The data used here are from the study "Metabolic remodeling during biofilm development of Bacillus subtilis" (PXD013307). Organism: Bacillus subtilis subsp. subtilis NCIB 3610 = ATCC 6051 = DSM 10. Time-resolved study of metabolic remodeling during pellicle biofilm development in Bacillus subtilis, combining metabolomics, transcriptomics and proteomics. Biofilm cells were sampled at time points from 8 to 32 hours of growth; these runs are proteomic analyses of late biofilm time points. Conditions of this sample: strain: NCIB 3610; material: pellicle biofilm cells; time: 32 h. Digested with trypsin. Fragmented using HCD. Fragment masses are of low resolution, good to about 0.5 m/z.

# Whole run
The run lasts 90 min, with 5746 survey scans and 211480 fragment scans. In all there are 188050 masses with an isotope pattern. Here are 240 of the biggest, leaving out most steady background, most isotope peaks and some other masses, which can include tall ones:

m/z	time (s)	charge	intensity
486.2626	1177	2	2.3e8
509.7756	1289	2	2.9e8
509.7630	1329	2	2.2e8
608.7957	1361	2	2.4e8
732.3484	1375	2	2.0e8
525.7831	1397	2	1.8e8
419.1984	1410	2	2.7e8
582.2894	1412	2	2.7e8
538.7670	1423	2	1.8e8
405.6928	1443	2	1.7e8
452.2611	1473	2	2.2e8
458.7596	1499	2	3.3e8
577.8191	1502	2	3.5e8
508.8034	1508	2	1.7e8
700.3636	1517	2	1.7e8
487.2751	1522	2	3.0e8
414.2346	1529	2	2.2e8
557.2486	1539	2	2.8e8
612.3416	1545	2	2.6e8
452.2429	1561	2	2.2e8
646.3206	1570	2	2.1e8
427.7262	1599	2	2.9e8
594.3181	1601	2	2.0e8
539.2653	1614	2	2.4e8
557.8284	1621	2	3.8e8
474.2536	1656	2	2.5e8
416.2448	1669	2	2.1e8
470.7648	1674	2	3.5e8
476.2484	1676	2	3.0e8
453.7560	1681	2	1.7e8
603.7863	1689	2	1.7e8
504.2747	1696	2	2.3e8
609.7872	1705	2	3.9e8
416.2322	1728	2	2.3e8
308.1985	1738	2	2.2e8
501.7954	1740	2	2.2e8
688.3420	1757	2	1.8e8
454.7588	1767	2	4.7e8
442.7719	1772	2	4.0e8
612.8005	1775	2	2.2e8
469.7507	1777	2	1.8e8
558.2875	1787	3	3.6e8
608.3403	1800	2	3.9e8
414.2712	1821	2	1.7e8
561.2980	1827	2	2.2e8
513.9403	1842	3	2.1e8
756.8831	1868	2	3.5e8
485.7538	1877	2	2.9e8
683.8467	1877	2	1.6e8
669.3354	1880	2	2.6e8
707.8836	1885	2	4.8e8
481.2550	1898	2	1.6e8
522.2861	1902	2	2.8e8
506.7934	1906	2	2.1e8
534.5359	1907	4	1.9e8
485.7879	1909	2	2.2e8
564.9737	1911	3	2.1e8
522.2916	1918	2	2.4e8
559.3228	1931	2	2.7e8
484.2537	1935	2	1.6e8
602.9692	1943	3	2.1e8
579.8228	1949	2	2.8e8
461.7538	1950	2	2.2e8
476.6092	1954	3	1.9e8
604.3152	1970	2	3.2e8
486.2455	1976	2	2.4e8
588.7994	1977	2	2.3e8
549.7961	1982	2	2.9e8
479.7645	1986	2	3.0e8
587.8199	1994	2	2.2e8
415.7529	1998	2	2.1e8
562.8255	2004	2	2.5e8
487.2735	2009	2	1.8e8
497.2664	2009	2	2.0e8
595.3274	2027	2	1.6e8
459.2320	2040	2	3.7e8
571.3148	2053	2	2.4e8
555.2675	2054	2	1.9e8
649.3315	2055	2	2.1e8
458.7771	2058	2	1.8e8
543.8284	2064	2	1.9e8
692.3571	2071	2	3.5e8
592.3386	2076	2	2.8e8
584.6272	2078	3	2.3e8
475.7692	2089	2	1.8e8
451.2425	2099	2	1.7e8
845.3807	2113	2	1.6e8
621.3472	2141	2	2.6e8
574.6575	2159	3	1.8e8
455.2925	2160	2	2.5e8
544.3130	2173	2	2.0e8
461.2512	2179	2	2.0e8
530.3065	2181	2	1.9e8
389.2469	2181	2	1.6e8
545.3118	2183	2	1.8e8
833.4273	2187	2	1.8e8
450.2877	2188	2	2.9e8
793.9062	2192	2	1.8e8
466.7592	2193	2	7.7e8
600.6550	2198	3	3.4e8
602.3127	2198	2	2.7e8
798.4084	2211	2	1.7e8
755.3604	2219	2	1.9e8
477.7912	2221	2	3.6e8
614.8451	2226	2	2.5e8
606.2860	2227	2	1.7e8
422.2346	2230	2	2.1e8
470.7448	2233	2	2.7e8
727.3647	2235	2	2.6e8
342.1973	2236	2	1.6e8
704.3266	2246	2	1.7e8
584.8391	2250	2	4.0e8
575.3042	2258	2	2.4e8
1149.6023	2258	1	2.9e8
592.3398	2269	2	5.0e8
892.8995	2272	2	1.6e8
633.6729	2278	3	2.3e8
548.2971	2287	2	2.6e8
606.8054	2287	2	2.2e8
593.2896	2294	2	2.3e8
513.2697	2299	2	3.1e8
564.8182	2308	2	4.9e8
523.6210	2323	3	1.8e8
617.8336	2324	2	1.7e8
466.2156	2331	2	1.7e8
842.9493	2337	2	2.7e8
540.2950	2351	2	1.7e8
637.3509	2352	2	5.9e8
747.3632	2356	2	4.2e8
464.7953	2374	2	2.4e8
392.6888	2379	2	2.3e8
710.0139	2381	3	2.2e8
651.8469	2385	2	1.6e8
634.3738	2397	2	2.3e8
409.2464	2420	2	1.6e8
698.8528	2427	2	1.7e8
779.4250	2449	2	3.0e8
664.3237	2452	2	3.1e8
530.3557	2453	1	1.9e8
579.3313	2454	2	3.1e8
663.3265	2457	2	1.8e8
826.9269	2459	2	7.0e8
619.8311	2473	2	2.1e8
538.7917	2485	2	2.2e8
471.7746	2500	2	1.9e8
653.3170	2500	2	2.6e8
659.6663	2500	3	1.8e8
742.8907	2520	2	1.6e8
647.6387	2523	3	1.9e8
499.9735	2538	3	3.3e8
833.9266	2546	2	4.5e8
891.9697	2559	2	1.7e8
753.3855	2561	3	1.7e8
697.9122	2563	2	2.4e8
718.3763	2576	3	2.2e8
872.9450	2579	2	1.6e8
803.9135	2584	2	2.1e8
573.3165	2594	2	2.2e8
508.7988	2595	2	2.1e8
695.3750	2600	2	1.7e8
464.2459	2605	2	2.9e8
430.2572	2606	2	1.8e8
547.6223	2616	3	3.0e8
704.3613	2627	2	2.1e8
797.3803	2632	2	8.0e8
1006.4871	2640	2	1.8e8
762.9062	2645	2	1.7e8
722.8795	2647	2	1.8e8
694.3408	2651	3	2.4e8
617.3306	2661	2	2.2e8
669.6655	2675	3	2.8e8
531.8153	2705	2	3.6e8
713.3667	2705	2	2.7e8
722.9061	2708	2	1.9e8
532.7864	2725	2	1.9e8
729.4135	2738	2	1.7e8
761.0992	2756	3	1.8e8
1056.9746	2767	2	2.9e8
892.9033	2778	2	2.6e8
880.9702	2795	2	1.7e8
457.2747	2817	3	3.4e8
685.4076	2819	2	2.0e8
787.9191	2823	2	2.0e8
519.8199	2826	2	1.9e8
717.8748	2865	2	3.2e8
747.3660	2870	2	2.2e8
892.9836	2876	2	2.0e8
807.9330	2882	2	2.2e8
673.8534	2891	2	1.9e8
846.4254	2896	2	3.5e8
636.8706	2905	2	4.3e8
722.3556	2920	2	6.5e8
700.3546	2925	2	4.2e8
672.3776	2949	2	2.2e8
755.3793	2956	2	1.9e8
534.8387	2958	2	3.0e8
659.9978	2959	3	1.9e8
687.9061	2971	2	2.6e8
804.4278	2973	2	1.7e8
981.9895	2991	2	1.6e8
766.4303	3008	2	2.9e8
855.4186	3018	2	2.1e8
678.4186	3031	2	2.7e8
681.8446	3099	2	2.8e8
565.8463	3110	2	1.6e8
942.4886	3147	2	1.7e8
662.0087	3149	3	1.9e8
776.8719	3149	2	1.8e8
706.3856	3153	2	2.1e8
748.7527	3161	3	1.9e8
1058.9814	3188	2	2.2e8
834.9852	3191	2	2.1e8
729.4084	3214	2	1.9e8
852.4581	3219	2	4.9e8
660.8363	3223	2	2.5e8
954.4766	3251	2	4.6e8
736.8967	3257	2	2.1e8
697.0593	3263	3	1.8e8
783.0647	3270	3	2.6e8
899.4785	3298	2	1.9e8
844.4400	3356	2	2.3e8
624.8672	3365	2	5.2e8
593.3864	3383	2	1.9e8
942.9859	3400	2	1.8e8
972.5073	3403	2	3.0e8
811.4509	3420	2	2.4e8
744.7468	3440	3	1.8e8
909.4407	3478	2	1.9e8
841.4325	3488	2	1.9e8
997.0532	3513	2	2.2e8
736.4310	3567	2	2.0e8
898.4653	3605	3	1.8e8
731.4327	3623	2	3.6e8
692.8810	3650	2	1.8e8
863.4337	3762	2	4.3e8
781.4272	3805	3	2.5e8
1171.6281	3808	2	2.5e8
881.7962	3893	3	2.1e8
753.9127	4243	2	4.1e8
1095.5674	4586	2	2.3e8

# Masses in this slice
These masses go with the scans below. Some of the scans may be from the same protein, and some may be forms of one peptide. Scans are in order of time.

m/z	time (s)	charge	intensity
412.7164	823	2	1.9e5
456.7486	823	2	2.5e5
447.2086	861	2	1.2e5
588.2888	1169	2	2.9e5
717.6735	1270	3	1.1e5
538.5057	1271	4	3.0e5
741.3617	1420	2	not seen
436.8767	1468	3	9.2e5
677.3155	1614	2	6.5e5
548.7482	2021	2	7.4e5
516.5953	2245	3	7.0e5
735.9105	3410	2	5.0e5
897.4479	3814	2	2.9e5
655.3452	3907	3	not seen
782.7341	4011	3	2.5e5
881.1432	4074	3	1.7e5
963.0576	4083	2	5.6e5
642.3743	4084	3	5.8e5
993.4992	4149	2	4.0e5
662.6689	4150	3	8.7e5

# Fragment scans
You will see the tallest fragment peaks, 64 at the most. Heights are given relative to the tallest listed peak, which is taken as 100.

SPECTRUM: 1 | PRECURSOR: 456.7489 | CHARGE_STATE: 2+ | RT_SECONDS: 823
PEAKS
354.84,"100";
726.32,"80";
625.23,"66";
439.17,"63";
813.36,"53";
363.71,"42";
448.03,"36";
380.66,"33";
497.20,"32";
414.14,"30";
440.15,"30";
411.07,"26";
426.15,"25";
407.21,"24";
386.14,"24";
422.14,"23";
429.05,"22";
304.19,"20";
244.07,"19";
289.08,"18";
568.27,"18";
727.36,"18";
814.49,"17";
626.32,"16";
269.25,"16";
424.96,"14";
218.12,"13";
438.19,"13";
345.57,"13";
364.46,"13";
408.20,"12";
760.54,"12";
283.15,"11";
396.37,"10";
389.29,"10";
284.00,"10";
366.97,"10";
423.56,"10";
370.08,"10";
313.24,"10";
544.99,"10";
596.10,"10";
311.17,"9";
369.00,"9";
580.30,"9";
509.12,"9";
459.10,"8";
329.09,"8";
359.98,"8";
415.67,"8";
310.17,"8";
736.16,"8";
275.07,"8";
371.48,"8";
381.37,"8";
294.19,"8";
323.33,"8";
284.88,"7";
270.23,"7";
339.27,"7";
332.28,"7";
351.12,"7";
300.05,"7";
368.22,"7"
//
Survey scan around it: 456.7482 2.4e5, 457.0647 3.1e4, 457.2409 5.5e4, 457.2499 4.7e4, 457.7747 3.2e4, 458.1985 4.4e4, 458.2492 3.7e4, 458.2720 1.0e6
Assigned peaks: 218.12 is y2, 289.08 is y3, 363.71 is y8++, 407.21 is y9++, 426.15 is y4, 448.03 is p-H2O++, 497.20 is y5, 568.27 is y6, 625.23 is y7, 626.32 is y7 isotope, 726.32 is y8, 727.36 is y8 isotope, 813.36 is y9, 814.49 is y9 isotope
Matches:
* VSTGAAHAAK (confidence 99%)
Protein: Stage II sporulation protein E (spoIIE, P37475)

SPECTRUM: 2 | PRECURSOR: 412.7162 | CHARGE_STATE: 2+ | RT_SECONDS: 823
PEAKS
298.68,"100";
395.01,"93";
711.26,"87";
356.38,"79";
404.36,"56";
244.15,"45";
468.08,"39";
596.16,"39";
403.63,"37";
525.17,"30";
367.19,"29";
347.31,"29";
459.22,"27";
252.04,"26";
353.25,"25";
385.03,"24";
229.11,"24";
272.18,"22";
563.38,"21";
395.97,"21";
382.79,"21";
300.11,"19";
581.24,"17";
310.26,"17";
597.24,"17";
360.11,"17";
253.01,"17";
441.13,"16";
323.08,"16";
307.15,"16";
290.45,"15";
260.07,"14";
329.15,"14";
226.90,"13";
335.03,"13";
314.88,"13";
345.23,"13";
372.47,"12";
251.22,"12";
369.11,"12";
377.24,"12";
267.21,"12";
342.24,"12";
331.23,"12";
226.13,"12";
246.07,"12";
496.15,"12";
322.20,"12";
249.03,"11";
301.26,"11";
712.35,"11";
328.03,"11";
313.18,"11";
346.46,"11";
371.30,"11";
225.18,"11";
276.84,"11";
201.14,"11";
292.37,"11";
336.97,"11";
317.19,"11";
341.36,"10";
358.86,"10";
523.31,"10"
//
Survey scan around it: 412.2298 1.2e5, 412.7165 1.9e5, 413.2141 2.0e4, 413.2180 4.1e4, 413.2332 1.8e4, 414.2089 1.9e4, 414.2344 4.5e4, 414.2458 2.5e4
Assigned peaks: 201.14 is a2, 226.13 is y2-H2O, 229.11 is b2, 244.15 is y2, 298.68 is y5++, 345.23 is y3, 356.38 is y6++, 403.63 is p-H2O++, 459.22 is y4, 581.24 is b5, 596.16 is y5, 597.24 is y5 isotope, 711.26 is y6, 712.35 is y6 isotope
Matches:
* IDHNTPK (confidence 80%)
Protein: Stage II sporulation protein E (spoIIE, P37475), if the peptide is right

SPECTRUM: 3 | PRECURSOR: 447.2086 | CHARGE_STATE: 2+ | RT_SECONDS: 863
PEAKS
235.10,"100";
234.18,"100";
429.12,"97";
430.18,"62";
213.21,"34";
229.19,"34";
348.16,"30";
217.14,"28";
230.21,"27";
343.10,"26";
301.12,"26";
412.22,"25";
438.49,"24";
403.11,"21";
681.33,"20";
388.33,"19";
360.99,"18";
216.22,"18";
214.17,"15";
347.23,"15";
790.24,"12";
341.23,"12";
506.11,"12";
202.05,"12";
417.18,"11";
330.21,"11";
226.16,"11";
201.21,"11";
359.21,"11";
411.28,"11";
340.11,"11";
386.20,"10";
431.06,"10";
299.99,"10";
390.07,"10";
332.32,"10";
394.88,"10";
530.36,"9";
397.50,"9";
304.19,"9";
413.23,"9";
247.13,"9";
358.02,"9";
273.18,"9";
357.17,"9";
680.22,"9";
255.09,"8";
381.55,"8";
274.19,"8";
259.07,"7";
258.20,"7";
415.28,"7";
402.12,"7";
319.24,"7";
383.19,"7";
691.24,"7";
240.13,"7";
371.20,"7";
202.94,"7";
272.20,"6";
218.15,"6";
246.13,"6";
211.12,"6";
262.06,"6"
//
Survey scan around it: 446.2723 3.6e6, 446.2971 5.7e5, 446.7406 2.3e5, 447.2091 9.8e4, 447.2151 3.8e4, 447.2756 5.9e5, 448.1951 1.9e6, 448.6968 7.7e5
Assigned peaks: -
Matches: no reliable match

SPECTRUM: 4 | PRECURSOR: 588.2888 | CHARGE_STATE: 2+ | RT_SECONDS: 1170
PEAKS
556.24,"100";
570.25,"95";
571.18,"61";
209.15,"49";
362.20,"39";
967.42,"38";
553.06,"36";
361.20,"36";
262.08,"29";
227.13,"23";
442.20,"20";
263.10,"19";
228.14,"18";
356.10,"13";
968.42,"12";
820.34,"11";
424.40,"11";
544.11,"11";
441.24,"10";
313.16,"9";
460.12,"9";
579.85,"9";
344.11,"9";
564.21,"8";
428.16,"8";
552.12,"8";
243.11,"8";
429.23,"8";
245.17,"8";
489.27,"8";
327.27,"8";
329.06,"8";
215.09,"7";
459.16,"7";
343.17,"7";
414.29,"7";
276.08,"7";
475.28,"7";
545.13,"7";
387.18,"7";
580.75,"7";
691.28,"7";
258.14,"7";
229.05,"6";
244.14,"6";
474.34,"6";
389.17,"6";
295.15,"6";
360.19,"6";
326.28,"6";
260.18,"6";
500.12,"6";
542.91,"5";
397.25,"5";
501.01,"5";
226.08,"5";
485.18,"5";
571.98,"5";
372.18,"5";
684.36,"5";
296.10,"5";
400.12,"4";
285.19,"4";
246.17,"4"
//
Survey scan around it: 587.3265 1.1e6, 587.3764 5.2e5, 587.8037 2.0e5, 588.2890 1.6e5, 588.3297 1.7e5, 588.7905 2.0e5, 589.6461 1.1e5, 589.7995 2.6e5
Assigned peaks: 209.15 is b2, 243.11 is y2-NH3, 260.18 is y2, 343.17 is y3-H2O, 344.11 is y3-NH3 or b6++, 356.10 is b3, 361.20 is y3, 485.18 is b4, 553.06 is y9++, 691.28 is y6, 820.34 is y7, 967.42 is y8, 968.42 is y8 isotope
Matches:
* AHFESNETIK (confidence 99%)
Protein: Stage II sporulation protein E (spoIIE, P37475)

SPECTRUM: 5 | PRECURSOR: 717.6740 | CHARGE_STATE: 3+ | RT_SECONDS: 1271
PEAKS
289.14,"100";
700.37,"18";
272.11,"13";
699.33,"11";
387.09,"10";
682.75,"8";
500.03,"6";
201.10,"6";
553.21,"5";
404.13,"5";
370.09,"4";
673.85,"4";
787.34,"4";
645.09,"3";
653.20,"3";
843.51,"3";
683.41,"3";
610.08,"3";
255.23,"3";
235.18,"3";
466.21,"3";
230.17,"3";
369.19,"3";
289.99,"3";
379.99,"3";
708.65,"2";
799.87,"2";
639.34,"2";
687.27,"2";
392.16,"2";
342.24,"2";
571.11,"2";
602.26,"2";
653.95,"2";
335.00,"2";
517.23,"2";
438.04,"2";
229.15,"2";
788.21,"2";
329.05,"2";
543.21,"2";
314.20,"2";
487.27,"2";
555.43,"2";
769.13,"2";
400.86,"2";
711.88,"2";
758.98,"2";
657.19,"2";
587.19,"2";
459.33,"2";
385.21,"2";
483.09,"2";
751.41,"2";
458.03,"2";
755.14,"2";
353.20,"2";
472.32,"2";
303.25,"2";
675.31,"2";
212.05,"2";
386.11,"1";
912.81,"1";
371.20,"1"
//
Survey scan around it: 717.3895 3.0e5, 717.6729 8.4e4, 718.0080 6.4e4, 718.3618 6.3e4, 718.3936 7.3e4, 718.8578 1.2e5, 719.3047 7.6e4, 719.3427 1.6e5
Assigned peaks: 201.10 is b2, 230.17 is y2-H2O, 392.16 is y4, 466.21 is b4, 553.21 is b5, 653.20 is b12++, 673.85 is y13-H2O++, 682.75 is y13++, 787.34 is b7, 788.21 is b7 isotope, 799.87 is y15++, 843.51 is y16++
Matches:
* AEQHSPHPNGYSHVAFGSTK (confidence 99%)
Protein: Stage II sporulation protein E (spoIIE, P37475)

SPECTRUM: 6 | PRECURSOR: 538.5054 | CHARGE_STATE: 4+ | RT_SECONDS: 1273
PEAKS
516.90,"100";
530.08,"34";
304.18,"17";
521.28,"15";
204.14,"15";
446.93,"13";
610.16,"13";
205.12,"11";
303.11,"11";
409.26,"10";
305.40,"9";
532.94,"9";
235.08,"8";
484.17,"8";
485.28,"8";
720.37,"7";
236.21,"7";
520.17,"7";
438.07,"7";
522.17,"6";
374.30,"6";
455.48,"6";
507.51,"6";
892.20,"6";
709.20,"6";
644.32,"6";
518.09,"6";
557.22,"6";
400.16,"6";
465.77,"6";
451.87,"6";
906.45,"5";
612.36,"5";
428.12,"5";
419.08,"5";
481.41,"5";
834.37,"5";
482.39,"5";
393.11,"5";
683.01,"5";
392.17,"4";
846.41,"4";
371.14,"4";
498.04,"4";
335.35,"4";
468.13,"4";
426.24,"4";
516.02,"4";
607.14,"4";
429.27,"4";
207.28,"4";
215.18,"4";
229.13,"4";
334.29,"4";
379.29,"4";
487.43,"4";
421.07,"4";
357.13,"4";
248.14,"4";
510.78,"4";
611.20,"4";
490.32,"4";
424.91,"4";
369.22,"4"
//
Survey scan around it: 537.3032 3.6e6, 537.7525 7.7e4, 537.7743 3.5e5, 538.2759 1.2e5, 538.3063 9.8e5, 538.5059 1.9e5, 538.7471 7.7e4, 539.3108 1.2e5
Assigned peaks: 248.14 is y2, 392.17 is y4, 521.28 is y5-H2O, 522.17 is y5-H2O isotope, 610.16 is y6 or b11++, 846.41 is y8
Matches:
* AEQHSPHPNGYSHVAFGSTK (confidence 90%)
Protein: Stage II sporulation protein E (spoIIE, P37475)

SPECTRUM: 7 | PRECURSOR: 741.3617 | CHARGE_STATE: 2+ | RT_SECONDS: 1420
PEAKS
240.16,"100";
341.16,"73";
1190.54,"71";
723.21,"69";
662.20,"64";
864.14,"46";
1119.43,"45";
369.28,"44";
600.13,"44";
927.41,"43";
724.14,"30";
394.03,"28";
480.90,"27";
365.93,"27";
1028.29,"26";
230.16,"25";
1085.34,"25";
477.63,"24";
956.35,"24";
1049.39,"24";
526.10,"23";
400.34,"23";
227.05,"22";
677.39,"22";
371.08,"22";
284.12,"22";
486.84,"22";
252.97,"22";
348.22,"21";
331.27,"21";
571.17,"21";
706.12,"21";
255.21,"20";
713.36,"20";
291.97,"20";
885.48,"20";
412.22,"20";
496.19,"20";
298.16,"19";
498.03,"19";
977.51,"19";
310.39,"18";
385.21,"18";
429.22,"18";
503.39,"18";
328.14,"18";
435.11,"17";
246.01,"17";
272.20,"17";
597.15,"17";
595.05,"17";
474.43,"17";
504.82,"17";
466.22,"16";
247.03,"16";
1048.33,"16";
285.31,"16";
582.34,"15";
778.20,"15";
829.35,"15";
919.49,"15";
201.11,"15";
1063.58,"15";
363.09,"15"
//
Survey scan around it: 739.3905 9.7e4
Assigned peaks: 246.01 is y2, 291.97 is b2, 363.09 is b3, 600.13 is b6-H2O, 662.20 is y7, 677.39 is y14++ or a7, 864.14 is y9, 977.51 is y10, 1048.33 is y11, 1119.43 is y12, 1190.54 is y13
Matches:
* KYAAAISDGMGNGAR (confidence 99%)
Protein: Stage II sporulation protein E (spoIIE, P37475)

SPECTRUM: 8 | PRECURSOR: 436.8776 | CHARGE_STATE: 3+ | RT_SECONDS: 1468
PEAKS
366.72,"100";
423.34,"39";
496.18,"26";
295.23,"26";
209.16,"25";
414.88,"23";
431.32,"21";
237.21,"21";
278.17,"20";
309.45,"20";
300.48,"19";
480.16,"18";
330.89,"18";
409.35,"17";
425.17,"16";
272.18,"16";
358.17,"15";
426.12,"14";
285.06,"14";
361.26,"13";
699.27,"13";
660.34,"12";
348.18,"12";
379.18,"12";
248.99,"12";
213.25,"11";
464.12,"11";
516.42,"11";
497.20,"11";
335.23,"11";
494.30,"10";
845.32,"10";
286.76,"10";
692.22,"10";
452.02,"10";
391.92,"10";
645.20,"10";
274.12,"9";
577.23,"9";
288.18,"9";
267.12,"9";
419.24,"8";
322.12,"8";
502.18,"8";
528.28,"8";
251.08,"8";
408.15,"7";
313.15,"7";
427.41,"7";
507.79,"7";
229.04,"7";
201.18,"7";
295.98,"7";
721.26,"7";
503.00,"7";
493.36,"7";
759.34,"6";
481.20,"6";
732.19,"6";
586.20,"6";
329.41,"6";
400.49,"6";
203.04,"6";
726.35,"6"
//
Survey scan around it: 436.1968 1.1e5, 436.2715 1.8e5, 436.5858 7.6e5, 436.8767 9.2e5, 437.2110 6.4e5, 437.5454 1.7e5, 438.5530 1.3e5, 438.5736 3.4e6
Assigned peaks: 209.16 is a2, 237.21 is b2, 278.17 is y2, 348.18 is b3-H2O, 366.72 is b6++, 423.34 is b7++, 464.12 is y3, 480.16 is b4, 481.20 is b4 isotope, 516.42 is b8++, 577.23 is y4, 586.20 is y9++, 692.22 is y5, 732.19 is b6, 845.32 is b7
Matches:
* HVENHDLWMK (confidence 99%)
Protein: Stage II sporulation protein E (spoIIE, P37475)

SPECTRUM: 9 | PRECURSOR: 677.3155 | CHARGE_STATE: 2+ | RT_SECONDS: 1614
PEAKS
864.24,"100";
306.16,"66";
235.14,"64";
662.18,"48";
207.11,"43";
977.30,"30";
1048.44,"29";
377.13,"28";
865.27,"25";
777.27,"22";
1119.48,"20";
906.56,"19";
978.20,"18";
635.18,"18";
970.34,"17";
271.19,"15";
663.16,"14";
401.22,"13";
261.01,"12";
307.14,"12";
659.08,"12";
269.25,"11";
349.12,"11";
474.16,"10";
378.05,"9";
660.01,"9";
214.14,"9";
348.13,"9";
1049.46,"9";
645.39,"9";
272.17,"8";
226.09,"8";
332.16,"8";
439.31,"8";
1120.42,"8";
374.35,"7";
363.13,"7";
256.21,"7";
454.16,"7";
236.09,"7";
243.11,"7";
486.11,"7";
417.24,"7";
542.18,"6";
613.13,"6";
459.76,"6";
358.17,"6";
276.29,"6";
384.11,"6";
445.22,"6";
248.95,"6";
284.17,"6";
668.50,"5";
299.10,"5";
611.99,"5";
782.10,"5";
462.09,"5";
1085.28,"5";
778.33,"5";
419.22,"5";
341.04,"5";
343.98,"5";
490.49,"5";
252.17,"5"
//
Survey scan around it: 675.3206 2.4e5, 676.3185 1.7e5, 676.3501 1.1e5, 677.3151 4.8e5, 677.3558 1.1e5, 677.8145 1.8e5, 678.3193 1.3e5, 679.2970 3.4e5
Relative to scan 7, the neutral mass is about 128.09 Da lighter. Recurring here: scan 7's y7, y9, y10, y11 and y12. Shifted by that mass: scan 7's b3 to 235.14 (b2 here).
Assigned peaks: 207.11 is a2, 235.14 is b2, 306.16 is b3, 349.12 is a4, 377.13 is b4, 378.05 is b4 isotope, 417.24 is y4, 474.16 is y5, 662.18 is y7, 663.16 is y7 isotope, 777.27 is y8, 778.33 is y8 isotope, 864.24 is y9, 865.27 is y9 isotope, 977.30 is y10, 978.20 is y10 isotope, 1048.44 is y11, 1049.46 is y11 isotope, 1119.48 is y12, 1120.42 is y12 isotope
Matches:
* YAAAISDGMGNGAR (confidence 99%)
Protein: Stage II sporulation protein E (spoIIE, P37475)

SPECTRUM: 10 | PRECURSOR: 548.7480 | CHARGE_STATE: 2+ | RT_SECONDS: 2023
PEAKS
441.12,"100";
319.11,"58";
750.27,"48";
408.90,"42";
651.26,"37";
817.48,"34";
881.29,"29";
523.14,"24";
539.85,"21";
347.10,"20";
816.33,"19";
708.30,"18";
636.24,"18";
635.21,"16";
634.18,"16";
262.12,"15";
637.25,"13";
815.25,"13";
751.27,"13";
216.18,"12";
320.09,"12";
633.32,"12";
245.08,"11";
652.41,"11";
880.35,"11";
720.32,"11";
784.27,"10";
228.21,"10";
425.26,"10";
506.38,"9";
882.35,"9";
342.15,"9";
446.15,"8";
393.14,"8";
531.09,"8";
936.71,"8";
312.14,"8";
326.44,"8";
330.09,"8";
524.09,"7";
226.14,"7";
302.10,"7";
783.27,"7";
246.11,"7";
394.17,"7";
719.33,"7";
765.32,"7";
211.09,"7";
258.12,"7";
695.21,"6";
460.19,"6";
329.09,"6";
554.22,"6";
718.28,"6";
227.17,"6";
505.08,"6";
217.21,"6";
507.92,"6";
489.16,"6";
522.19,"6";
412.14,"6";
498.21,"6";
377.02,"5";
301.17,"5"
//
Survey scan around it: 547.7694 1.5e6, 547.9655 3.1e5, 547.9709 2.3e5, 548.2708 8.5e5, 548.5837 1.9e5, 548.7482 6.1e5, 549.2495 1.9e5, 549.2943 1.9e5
Assigned peaks: 245.08 is y2-NH3, 262.12 is y2, 319.11 is a2, 329.09 is b2-H2O, 347.10 is b2, 446.15 is b3, 505.08 is y4-H2O, 523.14 is y4, 524.09 is y4 isotope, 539.85 is p-H2O++, 634.18 is y5-NH3, 651.26 is y5, 652.41 is y5 isotope, 750.27 is y6, 751.27 is y6 isotope
Matches:
* C[Carbamidomethyl]WVQNFDK (confidence 99%)
Protein: Stage II sporulation protein E (spoIIE, P37475)

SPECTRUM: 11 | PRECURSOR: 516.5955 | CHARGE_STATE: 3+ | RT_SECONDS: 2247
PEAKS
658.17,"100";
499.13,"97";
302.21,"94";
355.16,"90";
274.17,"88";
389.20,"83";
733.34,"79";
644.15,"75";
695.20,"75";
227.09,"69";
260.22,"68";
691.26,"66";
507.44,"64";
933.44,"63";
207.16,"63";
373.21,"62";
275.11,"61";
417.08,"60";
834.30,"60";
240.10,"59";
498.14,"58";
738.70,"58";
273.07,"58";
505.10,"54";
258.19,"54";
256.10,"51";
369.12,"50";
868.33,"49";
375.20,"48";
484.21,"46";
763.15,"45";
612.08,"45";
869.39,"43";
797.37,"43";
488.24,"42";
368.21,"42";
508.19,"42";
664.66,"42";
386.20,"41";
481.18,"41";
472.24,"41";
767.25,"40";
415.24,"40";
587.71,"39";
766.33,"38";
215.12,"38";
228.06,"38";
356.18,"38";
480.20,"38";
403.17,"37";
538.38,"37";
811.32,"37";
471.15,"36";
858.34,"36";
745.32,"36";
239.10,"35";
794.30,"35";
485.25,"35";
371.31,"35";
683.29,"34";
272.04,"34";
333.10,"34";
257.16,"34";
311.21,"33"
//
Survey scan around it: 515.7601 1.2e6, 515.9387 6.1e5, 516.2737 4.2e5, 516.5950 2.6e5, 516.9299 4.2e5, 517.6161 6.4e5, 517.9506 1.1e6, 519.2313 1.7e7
Assigned peaks: 274.17 is b3, 333.10 is y3, 373.21 is b4, 472.24 is b5, 505.10 is y5, 691.26 is y6
Matches:
* SSVVVVGTQWGDEGK (confidence 40%)
* SGQIEDDMTVVVVR (confidence 25%)
The fragments do not clearly separate these candidates.
Protein: Adenylosuccinate synthetase (purA, P29726), if the peptide is right

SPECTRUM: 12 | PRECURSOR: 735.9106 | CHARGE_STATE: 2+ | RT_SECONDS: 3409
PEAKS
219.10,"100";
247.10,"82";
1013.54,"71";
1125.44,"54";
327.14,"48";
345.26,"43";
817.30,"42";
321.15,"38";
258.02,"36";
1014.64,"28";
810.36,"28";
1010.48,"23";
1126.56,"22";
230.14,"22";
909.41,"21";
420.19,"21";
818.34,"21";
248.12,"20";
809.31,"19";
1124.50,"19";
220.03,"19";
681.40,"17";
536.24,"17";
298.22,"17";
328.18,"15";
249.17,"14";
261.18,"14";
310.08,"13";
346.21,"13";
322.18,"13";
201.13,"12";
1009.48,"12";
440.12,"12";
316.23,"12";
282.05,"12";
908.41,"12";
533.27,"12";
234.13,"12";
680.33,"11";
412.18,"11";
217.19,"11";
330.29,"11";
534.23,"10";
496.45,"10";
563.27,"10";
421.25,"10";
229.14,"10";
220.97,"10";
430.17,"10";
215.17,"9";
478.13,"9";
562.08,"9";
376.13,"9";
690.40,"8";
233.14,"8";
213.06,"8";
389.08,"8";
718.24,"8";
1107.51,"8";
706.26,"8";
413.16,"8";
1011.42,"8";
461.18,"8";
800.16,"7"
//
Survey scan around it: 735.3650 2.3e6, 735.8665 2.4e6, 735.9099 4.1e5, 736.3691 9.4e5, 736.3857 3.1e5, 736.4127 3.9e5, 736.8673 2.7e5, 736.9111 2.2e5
Assigned peaks: 230.14 is a2, 258.02 is b2, 261.18 is y2, 327.14 is b3-H2O, 345.26 is b3, 389.08 is y3, 430.17 is a4, 440.12 is b4-H2O, 536.24 is y4, 817.30 is y7, 818.34 is y7 isotope, 1013.54 is y9, 1014.64 is y9 isotope, 1126.56 is y10
Matches:
* WASIPVPAIFQNK (confidence 99%)
Protein: Stage II sporulation protein E (spoIIE, P37475)

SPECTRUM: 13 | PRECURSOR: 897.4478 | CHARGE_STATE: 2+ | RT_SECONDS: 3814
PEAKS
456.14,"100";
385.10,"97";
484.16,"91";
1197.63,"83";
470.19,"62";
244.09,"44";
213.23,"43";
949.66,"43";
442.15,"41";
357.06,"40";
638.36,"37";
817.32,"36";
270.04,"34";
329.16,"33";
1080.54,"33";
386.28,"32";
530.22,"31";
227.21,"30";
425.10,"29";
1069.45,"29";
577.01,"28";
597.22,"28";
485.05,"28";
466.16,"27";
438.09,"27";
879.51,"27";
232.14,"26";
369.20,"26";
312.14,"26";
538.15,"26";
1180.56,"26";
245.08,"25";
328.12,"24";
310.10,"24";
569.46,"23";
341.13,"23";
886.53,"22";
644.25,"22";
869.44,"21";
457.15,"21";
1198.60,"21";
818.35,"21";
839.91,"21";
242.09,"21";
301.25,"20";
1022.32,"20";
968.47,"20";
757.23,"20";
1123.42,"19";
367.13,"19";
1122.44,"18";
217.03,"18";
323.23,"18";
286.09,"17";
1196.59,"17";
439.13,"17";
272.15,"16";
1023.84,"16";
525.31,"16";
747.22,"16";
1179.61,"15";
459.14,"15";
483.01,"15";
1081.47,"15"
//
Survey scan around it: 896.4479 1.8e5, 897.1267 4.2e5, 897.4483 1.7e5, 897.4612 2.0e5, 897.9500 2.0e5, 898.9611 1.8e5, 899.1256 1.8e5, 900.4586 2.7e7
Assigned peaks: 244.09 is y2 or b3, 301.25 is y3, 329.16 is a4, 357.06 is b4, 470.19 is b5, 577.01 is y5, 747.22 is y7, 949.66 is y9, 1080.54 is y10, 1081.47 is y10 isotope
Matches:
* AGDLLIMMSDGIFEGPK (confidence 90%)
Protein: Stage II sporulation protein E (spoIIE, P37475)

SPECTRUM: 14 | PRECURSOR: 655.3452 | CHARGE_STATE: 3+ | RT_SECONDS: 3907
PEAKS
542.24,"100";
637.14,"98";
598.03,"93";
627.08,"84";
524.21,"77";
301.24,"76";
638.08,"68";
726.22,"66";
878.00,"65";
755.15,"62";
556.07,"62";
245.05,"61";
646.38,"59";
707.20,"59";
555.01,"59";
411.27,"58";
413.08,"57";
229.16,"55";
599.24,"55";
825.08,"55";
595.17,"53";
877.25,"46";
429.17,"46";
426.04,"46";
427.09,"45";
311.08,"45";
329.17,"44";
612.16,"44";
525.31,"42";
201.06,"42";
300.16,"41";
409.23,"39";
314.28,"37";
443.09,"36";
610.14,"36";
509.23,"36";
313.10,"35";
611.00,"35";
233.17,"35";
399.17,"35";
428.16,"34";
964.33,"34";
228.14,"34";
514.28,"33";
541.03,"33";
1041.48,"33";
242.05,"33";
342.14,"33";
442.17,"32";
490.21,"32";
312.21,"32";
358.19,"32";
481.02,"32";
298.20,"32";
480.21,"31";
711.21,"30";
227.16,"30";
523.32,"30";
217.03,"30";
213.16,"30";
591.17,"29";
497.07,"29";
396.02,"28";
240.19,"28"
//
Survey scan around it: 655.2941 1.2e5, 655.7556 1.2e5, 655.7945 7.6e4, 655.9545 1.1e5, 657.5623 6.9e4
Assigned peaks: 213.16 is b2, 396.02 is b4-NH3, 409.23 is y3, 413.08 is b4, 523.32 is b5-H2O, 524.21 is y4, 595.17 is y5, 726.22 is y6, 1041.48 is y9
Matches:
* LVAEQLLGVSEVMADFSR (confidence 99%)
Protein: Stage II sporulation protein E (spoIIE, P37475)

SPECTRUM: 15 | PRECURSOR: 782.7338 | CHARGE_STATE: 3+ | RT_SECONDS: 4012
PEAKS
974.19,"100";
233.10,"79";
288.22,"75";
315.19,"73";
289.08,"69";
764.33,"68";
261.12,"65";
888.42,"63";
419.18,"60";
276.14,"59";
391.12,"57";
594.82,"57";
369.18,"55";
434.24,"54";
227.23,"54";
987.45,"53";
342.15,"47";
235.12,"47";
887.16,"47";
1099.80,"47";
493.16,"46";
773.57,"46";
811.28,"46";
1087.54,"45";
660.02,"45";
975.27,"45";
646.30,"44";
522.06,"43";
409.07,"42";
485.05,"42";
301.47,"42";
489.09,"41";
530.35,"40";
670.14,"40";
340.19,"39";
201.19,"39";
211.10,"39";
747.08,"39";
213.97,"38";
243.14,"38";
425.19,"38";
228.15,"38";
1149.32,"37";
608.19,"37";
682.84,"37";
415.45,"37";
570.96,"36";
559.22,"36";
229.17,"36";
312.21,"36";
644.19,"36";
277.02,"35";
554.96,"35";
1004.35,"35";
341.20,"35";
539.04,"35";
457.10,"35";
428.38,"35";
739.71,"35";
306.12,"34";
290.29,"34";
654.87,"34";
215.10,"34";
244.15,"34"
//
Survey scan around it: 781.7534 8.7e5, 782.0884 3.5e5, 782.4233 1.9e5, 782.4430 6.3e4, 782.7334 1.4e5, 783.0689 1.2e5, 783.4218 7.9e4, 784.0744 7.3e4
Assigned peaks: 233.10 is a2, 261.12 is b2, 315.19 is y3, 419.18 is b4, 559.22 is b10++, 594.82 is b11++, 811.28 is y7, 1004.35 is b9, 1087.54 is y9
Matches:
* LFSALSQEQLAAIYDMIHPQA (confidence 90%)
Protein: Uncharacterized protein YlaE (ylaE, O07629)

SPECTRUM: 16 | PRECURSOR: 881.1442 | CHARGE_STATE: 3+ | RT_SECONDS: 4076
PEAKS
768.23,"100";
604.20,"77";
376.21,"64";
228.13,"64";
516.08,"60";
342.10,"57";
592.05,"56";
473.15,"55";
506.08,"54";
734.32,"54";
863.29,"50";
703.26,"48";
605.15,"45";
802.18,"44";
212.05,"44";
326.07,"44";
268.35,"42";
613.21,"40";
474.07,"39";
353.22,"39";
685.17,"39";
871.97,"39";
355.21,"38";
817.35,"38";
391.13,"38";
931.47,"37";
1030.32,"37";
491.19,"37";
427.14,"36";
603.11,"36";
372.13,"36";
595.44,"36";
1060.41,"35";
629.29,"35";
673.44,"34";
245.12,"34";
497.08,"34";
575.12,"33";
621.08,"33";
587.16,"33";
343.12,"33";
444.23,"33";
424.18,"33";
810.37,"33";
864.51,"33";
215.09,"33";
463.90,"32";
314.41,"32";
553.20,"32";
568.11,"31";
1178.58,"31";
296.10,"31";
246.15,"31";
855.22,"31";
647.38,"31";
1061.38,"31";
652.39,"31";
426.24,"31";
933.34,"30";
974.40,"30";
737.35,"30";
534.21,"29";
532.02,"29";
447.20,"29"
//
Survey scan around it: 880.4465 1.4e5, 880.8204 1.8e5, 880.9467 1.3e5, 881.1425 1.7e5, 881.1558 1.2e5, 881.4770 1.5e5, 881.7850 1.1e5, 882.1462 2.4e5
Assigned peaks: 604.20 is y5, 613.21 is b6, 703.26 is y6, 768.23 is y13++, 931.47 is y8, 1030.32 is y9
Matches:
* VQASNLPIGIINEFDVEVVSEQLK (confidence 90%)
Protein: Stage II sporulation protein E (spoIIE, P37475)

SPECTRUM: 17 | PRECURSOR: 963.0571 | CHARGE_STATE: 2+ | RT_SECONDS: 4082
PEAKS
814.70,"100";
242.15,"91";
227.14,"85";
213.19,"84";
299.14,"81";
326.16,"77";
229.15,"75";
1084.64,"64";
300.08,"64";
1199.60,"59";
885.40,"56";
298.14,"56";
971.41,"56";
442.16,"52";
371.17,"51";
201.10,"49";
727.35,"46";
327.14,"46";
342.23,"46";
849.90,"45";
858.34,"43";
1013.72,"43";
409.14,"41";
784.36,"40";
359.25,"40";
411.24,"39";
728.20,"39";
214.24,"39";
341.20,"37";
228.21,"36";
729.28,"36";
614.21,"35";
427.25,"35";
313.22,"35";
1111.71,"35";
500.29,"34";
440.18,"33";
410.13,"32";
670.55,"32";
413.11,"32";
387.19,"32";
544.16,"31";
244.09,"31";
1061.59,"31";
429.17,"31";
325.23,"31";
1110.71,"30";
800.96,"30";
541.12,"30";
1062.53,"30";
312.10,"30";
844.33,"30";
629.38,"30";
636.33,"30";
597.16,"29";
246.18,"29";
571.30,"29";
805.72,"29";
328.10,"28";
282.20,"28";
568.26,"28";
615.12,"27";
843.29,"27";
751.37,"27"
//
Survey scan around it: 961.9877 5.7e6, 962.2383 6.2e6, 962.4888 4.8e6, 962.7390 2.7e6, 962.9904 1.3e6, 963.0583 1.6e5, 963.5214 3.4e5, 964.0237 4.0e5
Assigned peaks: 227.14 is b2, 246.18 is y2, 298.14 is b3, 341.20 is y3-H2O, 359.25 is y3, 849.90 is y15++, 858.34 is y7, 971.41 is y8, 1084.64 is y9, 1199.60 is y10
Matches:
* IIAPMLSDILEEQILVK (confidence 99%)
Protein: Stage II sporulation protein E (spoIIE, P37475)

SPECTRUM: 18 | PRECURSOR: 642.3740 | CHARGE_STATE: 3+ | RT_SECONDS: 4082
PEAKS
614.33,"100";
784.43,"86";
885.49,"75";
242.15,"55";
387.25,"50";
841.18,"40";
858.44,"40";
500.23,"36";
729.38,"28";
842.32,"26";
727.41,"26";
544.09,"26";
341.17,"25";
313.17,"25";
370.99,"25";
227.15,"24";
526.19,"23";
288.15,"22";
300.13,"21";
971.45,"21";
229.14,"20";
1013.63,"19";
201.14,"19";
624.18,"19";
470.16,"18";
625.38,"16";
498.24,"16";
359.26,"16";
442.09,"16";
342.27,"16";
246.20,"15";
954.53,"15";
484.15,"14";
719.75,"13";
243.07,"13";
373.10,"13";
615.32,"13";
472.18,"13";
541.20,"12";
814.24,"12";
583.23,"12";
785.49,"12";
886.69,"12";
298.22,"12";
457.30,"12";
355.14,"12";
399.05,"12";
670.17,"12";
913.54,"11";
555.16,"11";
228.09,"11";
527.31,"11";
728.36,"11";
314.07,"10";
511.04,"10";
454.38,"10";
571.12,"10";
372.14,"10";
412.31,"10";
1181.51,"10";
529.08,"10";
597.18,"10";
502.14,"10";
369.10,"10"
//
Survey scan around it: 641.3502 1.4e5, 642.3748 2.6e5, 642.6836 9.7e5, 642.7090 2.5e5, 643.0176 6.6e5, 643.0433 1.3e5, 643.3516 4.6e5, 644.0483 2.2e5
Same neutral mass as scan 17, in a different charge state and at about the same time. The peaks in common include scan 17's b2, b3, y2, y3, y7 and y8.
Assigned peaks: 227.15 is b2, 246.20 is y2, 298.22 is b3, 341.17 is y3-H2O, 359.26 is y3, 412.31 is b8-H2O++, 472.18 is y4, 498.24 is a5, 526.19 is b5, 527.31 is b5 isotope, 727.41 is b13++, 729.38 is y6, 858.44 is y7, 954.53 is b9, 971.45 is y8
Matches:
* IIAPMLSDILEEQILVK (confidence 99%)
Protein: Stage II sporulation protein E (spoIIE, P37475)

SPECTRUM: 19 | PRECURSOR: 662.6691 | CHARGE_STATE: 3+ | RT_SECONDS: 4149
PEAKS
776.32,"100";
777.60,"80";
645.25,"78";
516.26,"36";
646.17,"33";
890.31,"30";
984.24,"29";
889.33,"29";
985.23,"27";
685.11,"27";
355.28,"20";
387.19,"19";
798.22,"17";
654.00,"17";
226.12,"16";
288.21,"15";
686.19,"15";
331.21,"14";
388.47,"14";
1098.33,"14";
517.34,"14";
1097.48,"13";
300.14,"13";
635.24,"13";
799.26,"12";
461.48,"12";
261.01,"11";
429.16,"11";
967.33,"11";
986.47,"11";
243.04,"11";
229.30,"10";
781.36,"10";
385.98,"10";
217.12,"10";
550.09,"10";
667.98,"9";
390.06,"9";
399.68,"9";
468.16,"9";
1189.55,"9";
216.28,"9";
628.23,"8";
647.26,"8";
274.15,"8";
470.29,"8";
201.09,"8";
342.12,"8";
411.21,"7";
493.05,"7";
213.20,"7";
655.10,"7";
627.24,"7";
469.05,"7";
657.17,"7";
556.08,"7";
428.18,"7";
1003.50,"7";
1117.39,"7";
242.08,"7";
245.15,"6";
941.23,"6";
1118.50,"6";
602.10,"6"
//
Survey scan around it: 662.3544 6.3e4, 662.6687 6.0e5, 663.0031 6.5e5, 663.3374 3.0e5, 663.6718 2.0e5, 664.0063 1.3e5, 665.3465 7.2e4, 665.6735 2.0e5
Assigned peaks: 288.21 is y2, 331.21 is b3, 387.19 is y3, 411.21 is b4-NH3, 428.18 is b4, 516.26 is y4, 517.34 is y4 isotope, 556.08 is b5, 627.24 is y5-H2O, 628.23 is y5-NH3, 645.25 is y5, 646.17 is y5 isotope, 657.17 is a6, 685.11 is b6, 686.19 is b6 isotope, 776.32 is y6, 781.36 is b7-NH3, 798.22 is b7, 889.33 is y7, 984.24 is b9, 1097.48 is b10, 1117.39 is y9
Matches:
* TNDPQEIADLLMEEVIR (confidence 99%)
Protein: Stage II sporulation protein E (spoIIE, P37475)

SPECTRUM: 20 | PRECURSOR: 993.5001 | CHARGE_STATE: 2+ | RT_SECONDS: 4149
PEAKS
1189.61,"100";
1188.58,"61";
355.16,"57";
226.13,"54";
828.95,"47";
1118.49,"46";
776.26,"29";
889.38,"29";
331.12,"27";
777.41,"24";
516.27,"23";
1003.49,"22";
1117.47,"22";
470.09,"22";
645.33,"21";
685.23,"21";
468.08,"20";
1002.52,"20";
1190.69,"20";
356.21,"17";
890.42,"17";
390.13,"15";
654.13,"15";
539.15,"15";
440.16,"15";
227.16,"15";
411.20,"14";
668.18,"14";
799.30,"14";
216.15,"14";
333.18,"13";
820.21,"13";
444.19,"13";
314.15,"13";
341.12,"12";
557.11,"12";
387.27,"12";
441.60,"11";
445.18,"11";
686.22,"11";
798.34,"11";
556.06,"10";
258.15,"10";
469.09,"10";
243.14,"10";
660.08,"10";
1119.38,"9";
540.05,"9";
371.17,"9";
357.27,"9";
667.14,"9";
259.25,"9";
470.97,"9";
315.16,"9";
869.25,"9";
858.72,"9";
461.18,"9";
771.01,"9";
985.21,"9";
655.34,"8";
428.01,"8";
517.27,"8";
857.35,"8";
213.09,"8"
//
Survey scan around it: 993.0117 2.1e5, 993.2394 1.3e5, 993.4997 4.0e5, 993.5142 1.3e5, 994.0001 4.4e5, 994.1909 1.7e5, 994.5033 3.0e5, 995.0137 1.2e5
Same neutral mass as scan 19, at another charge and at about the same time. Recurring here: that scan's b6, b7, y3, y4, y5, y6, y7 and y9.
Assigned peaks: 216.15 is b2, 314.15 is b3-NH3, 331.12 is b3, 387.27 is y3, 411.20 is b4-NH3, 428.01 is b4, 516.27 is y4, 517.27 is y4 isotope, 539.15 is b5-NH3, 556.06 is b5, 645.33 is y5, 667.14 is b6-H2O, 668.18 is b6-NH3, 685.23 is b6, 686.22 is b6 isotope, 776.26 is y6, 798.34 is b7, 889.38 is y7, 890.42 is y7 isotope, 1002.52 is y8, 1117.47 is y9, 1188.58 is y10
Matches:
* TNDPQEIADLLMEEVIR (confidence 99%)
Protein: Stage II sporulation protein E (spoIIE, P37475)

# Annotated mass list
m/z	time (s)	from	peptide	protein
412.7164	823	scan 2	IDHNTPK (uncertain)	spoIIE, if the peptide is right
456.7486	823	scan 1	VSTGAAHAAK	spoIIE
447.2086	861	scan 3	unknown	-
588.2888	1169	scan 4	AHFESNETIK	spoIIE
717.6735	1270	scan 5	AEQHSPHPNGYSHVAFGSTK	spoIIE
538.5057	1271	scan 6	AEQHSPHPNGYSHVAFGSTK	spoIIE
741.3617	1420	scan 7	KYAAAISDGMGNGAR	spoIIE
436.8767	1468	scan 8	HVENHDLWMK	spoIIE
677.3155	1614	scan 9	YAAAISDGMGNGAR	spoIIE
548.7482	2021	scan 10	C[Carbamidomethyl]WVQNFDK	spoIIE
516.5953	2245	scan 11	SSVVVVGTQWGDEGK (only a guess)	purA, if the peptide is right
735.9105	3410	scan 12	WASIPVPAIFQNK	spoIIE
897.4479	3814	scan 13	AGDLLIMMSDGIFEGPK	spoIIE
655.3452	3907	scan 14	LVAEQLLGVSEVMADFSR	spoIIE
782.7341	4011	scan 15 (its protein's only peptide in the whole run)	LFSALSQEQLAAIYDMIHPQA	ylaE (rests on one peptide)
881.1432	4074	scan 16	VQASNLPIGIINEFDVEVVSEQLK	spoIIE
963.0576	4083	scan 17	IIAPMLSDILEEQILVK	spoIIE
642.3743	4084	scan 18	IIAPMLSDILEEQILVK	spoIIE
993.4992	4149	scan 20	TNDPQEIADLLMEEVIR	spoIIE
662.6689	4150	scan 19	TNDPQEIADLLMEEVIR	spoIIE

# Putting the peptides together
- Scans 1, 4, 5, 6, 7, 8, 9, 10, 12, 13, 14, 16, 17, 18, 19 and 20: 13 peptides of Stage II sporulation protein E (spoIIE, P37475). These scans cover residues 408-415, 479-496, 553-589, 593-602, 621-645, 713-763, 771-787 and 811-823 of its 827 residues. Scan 2 may belong here too.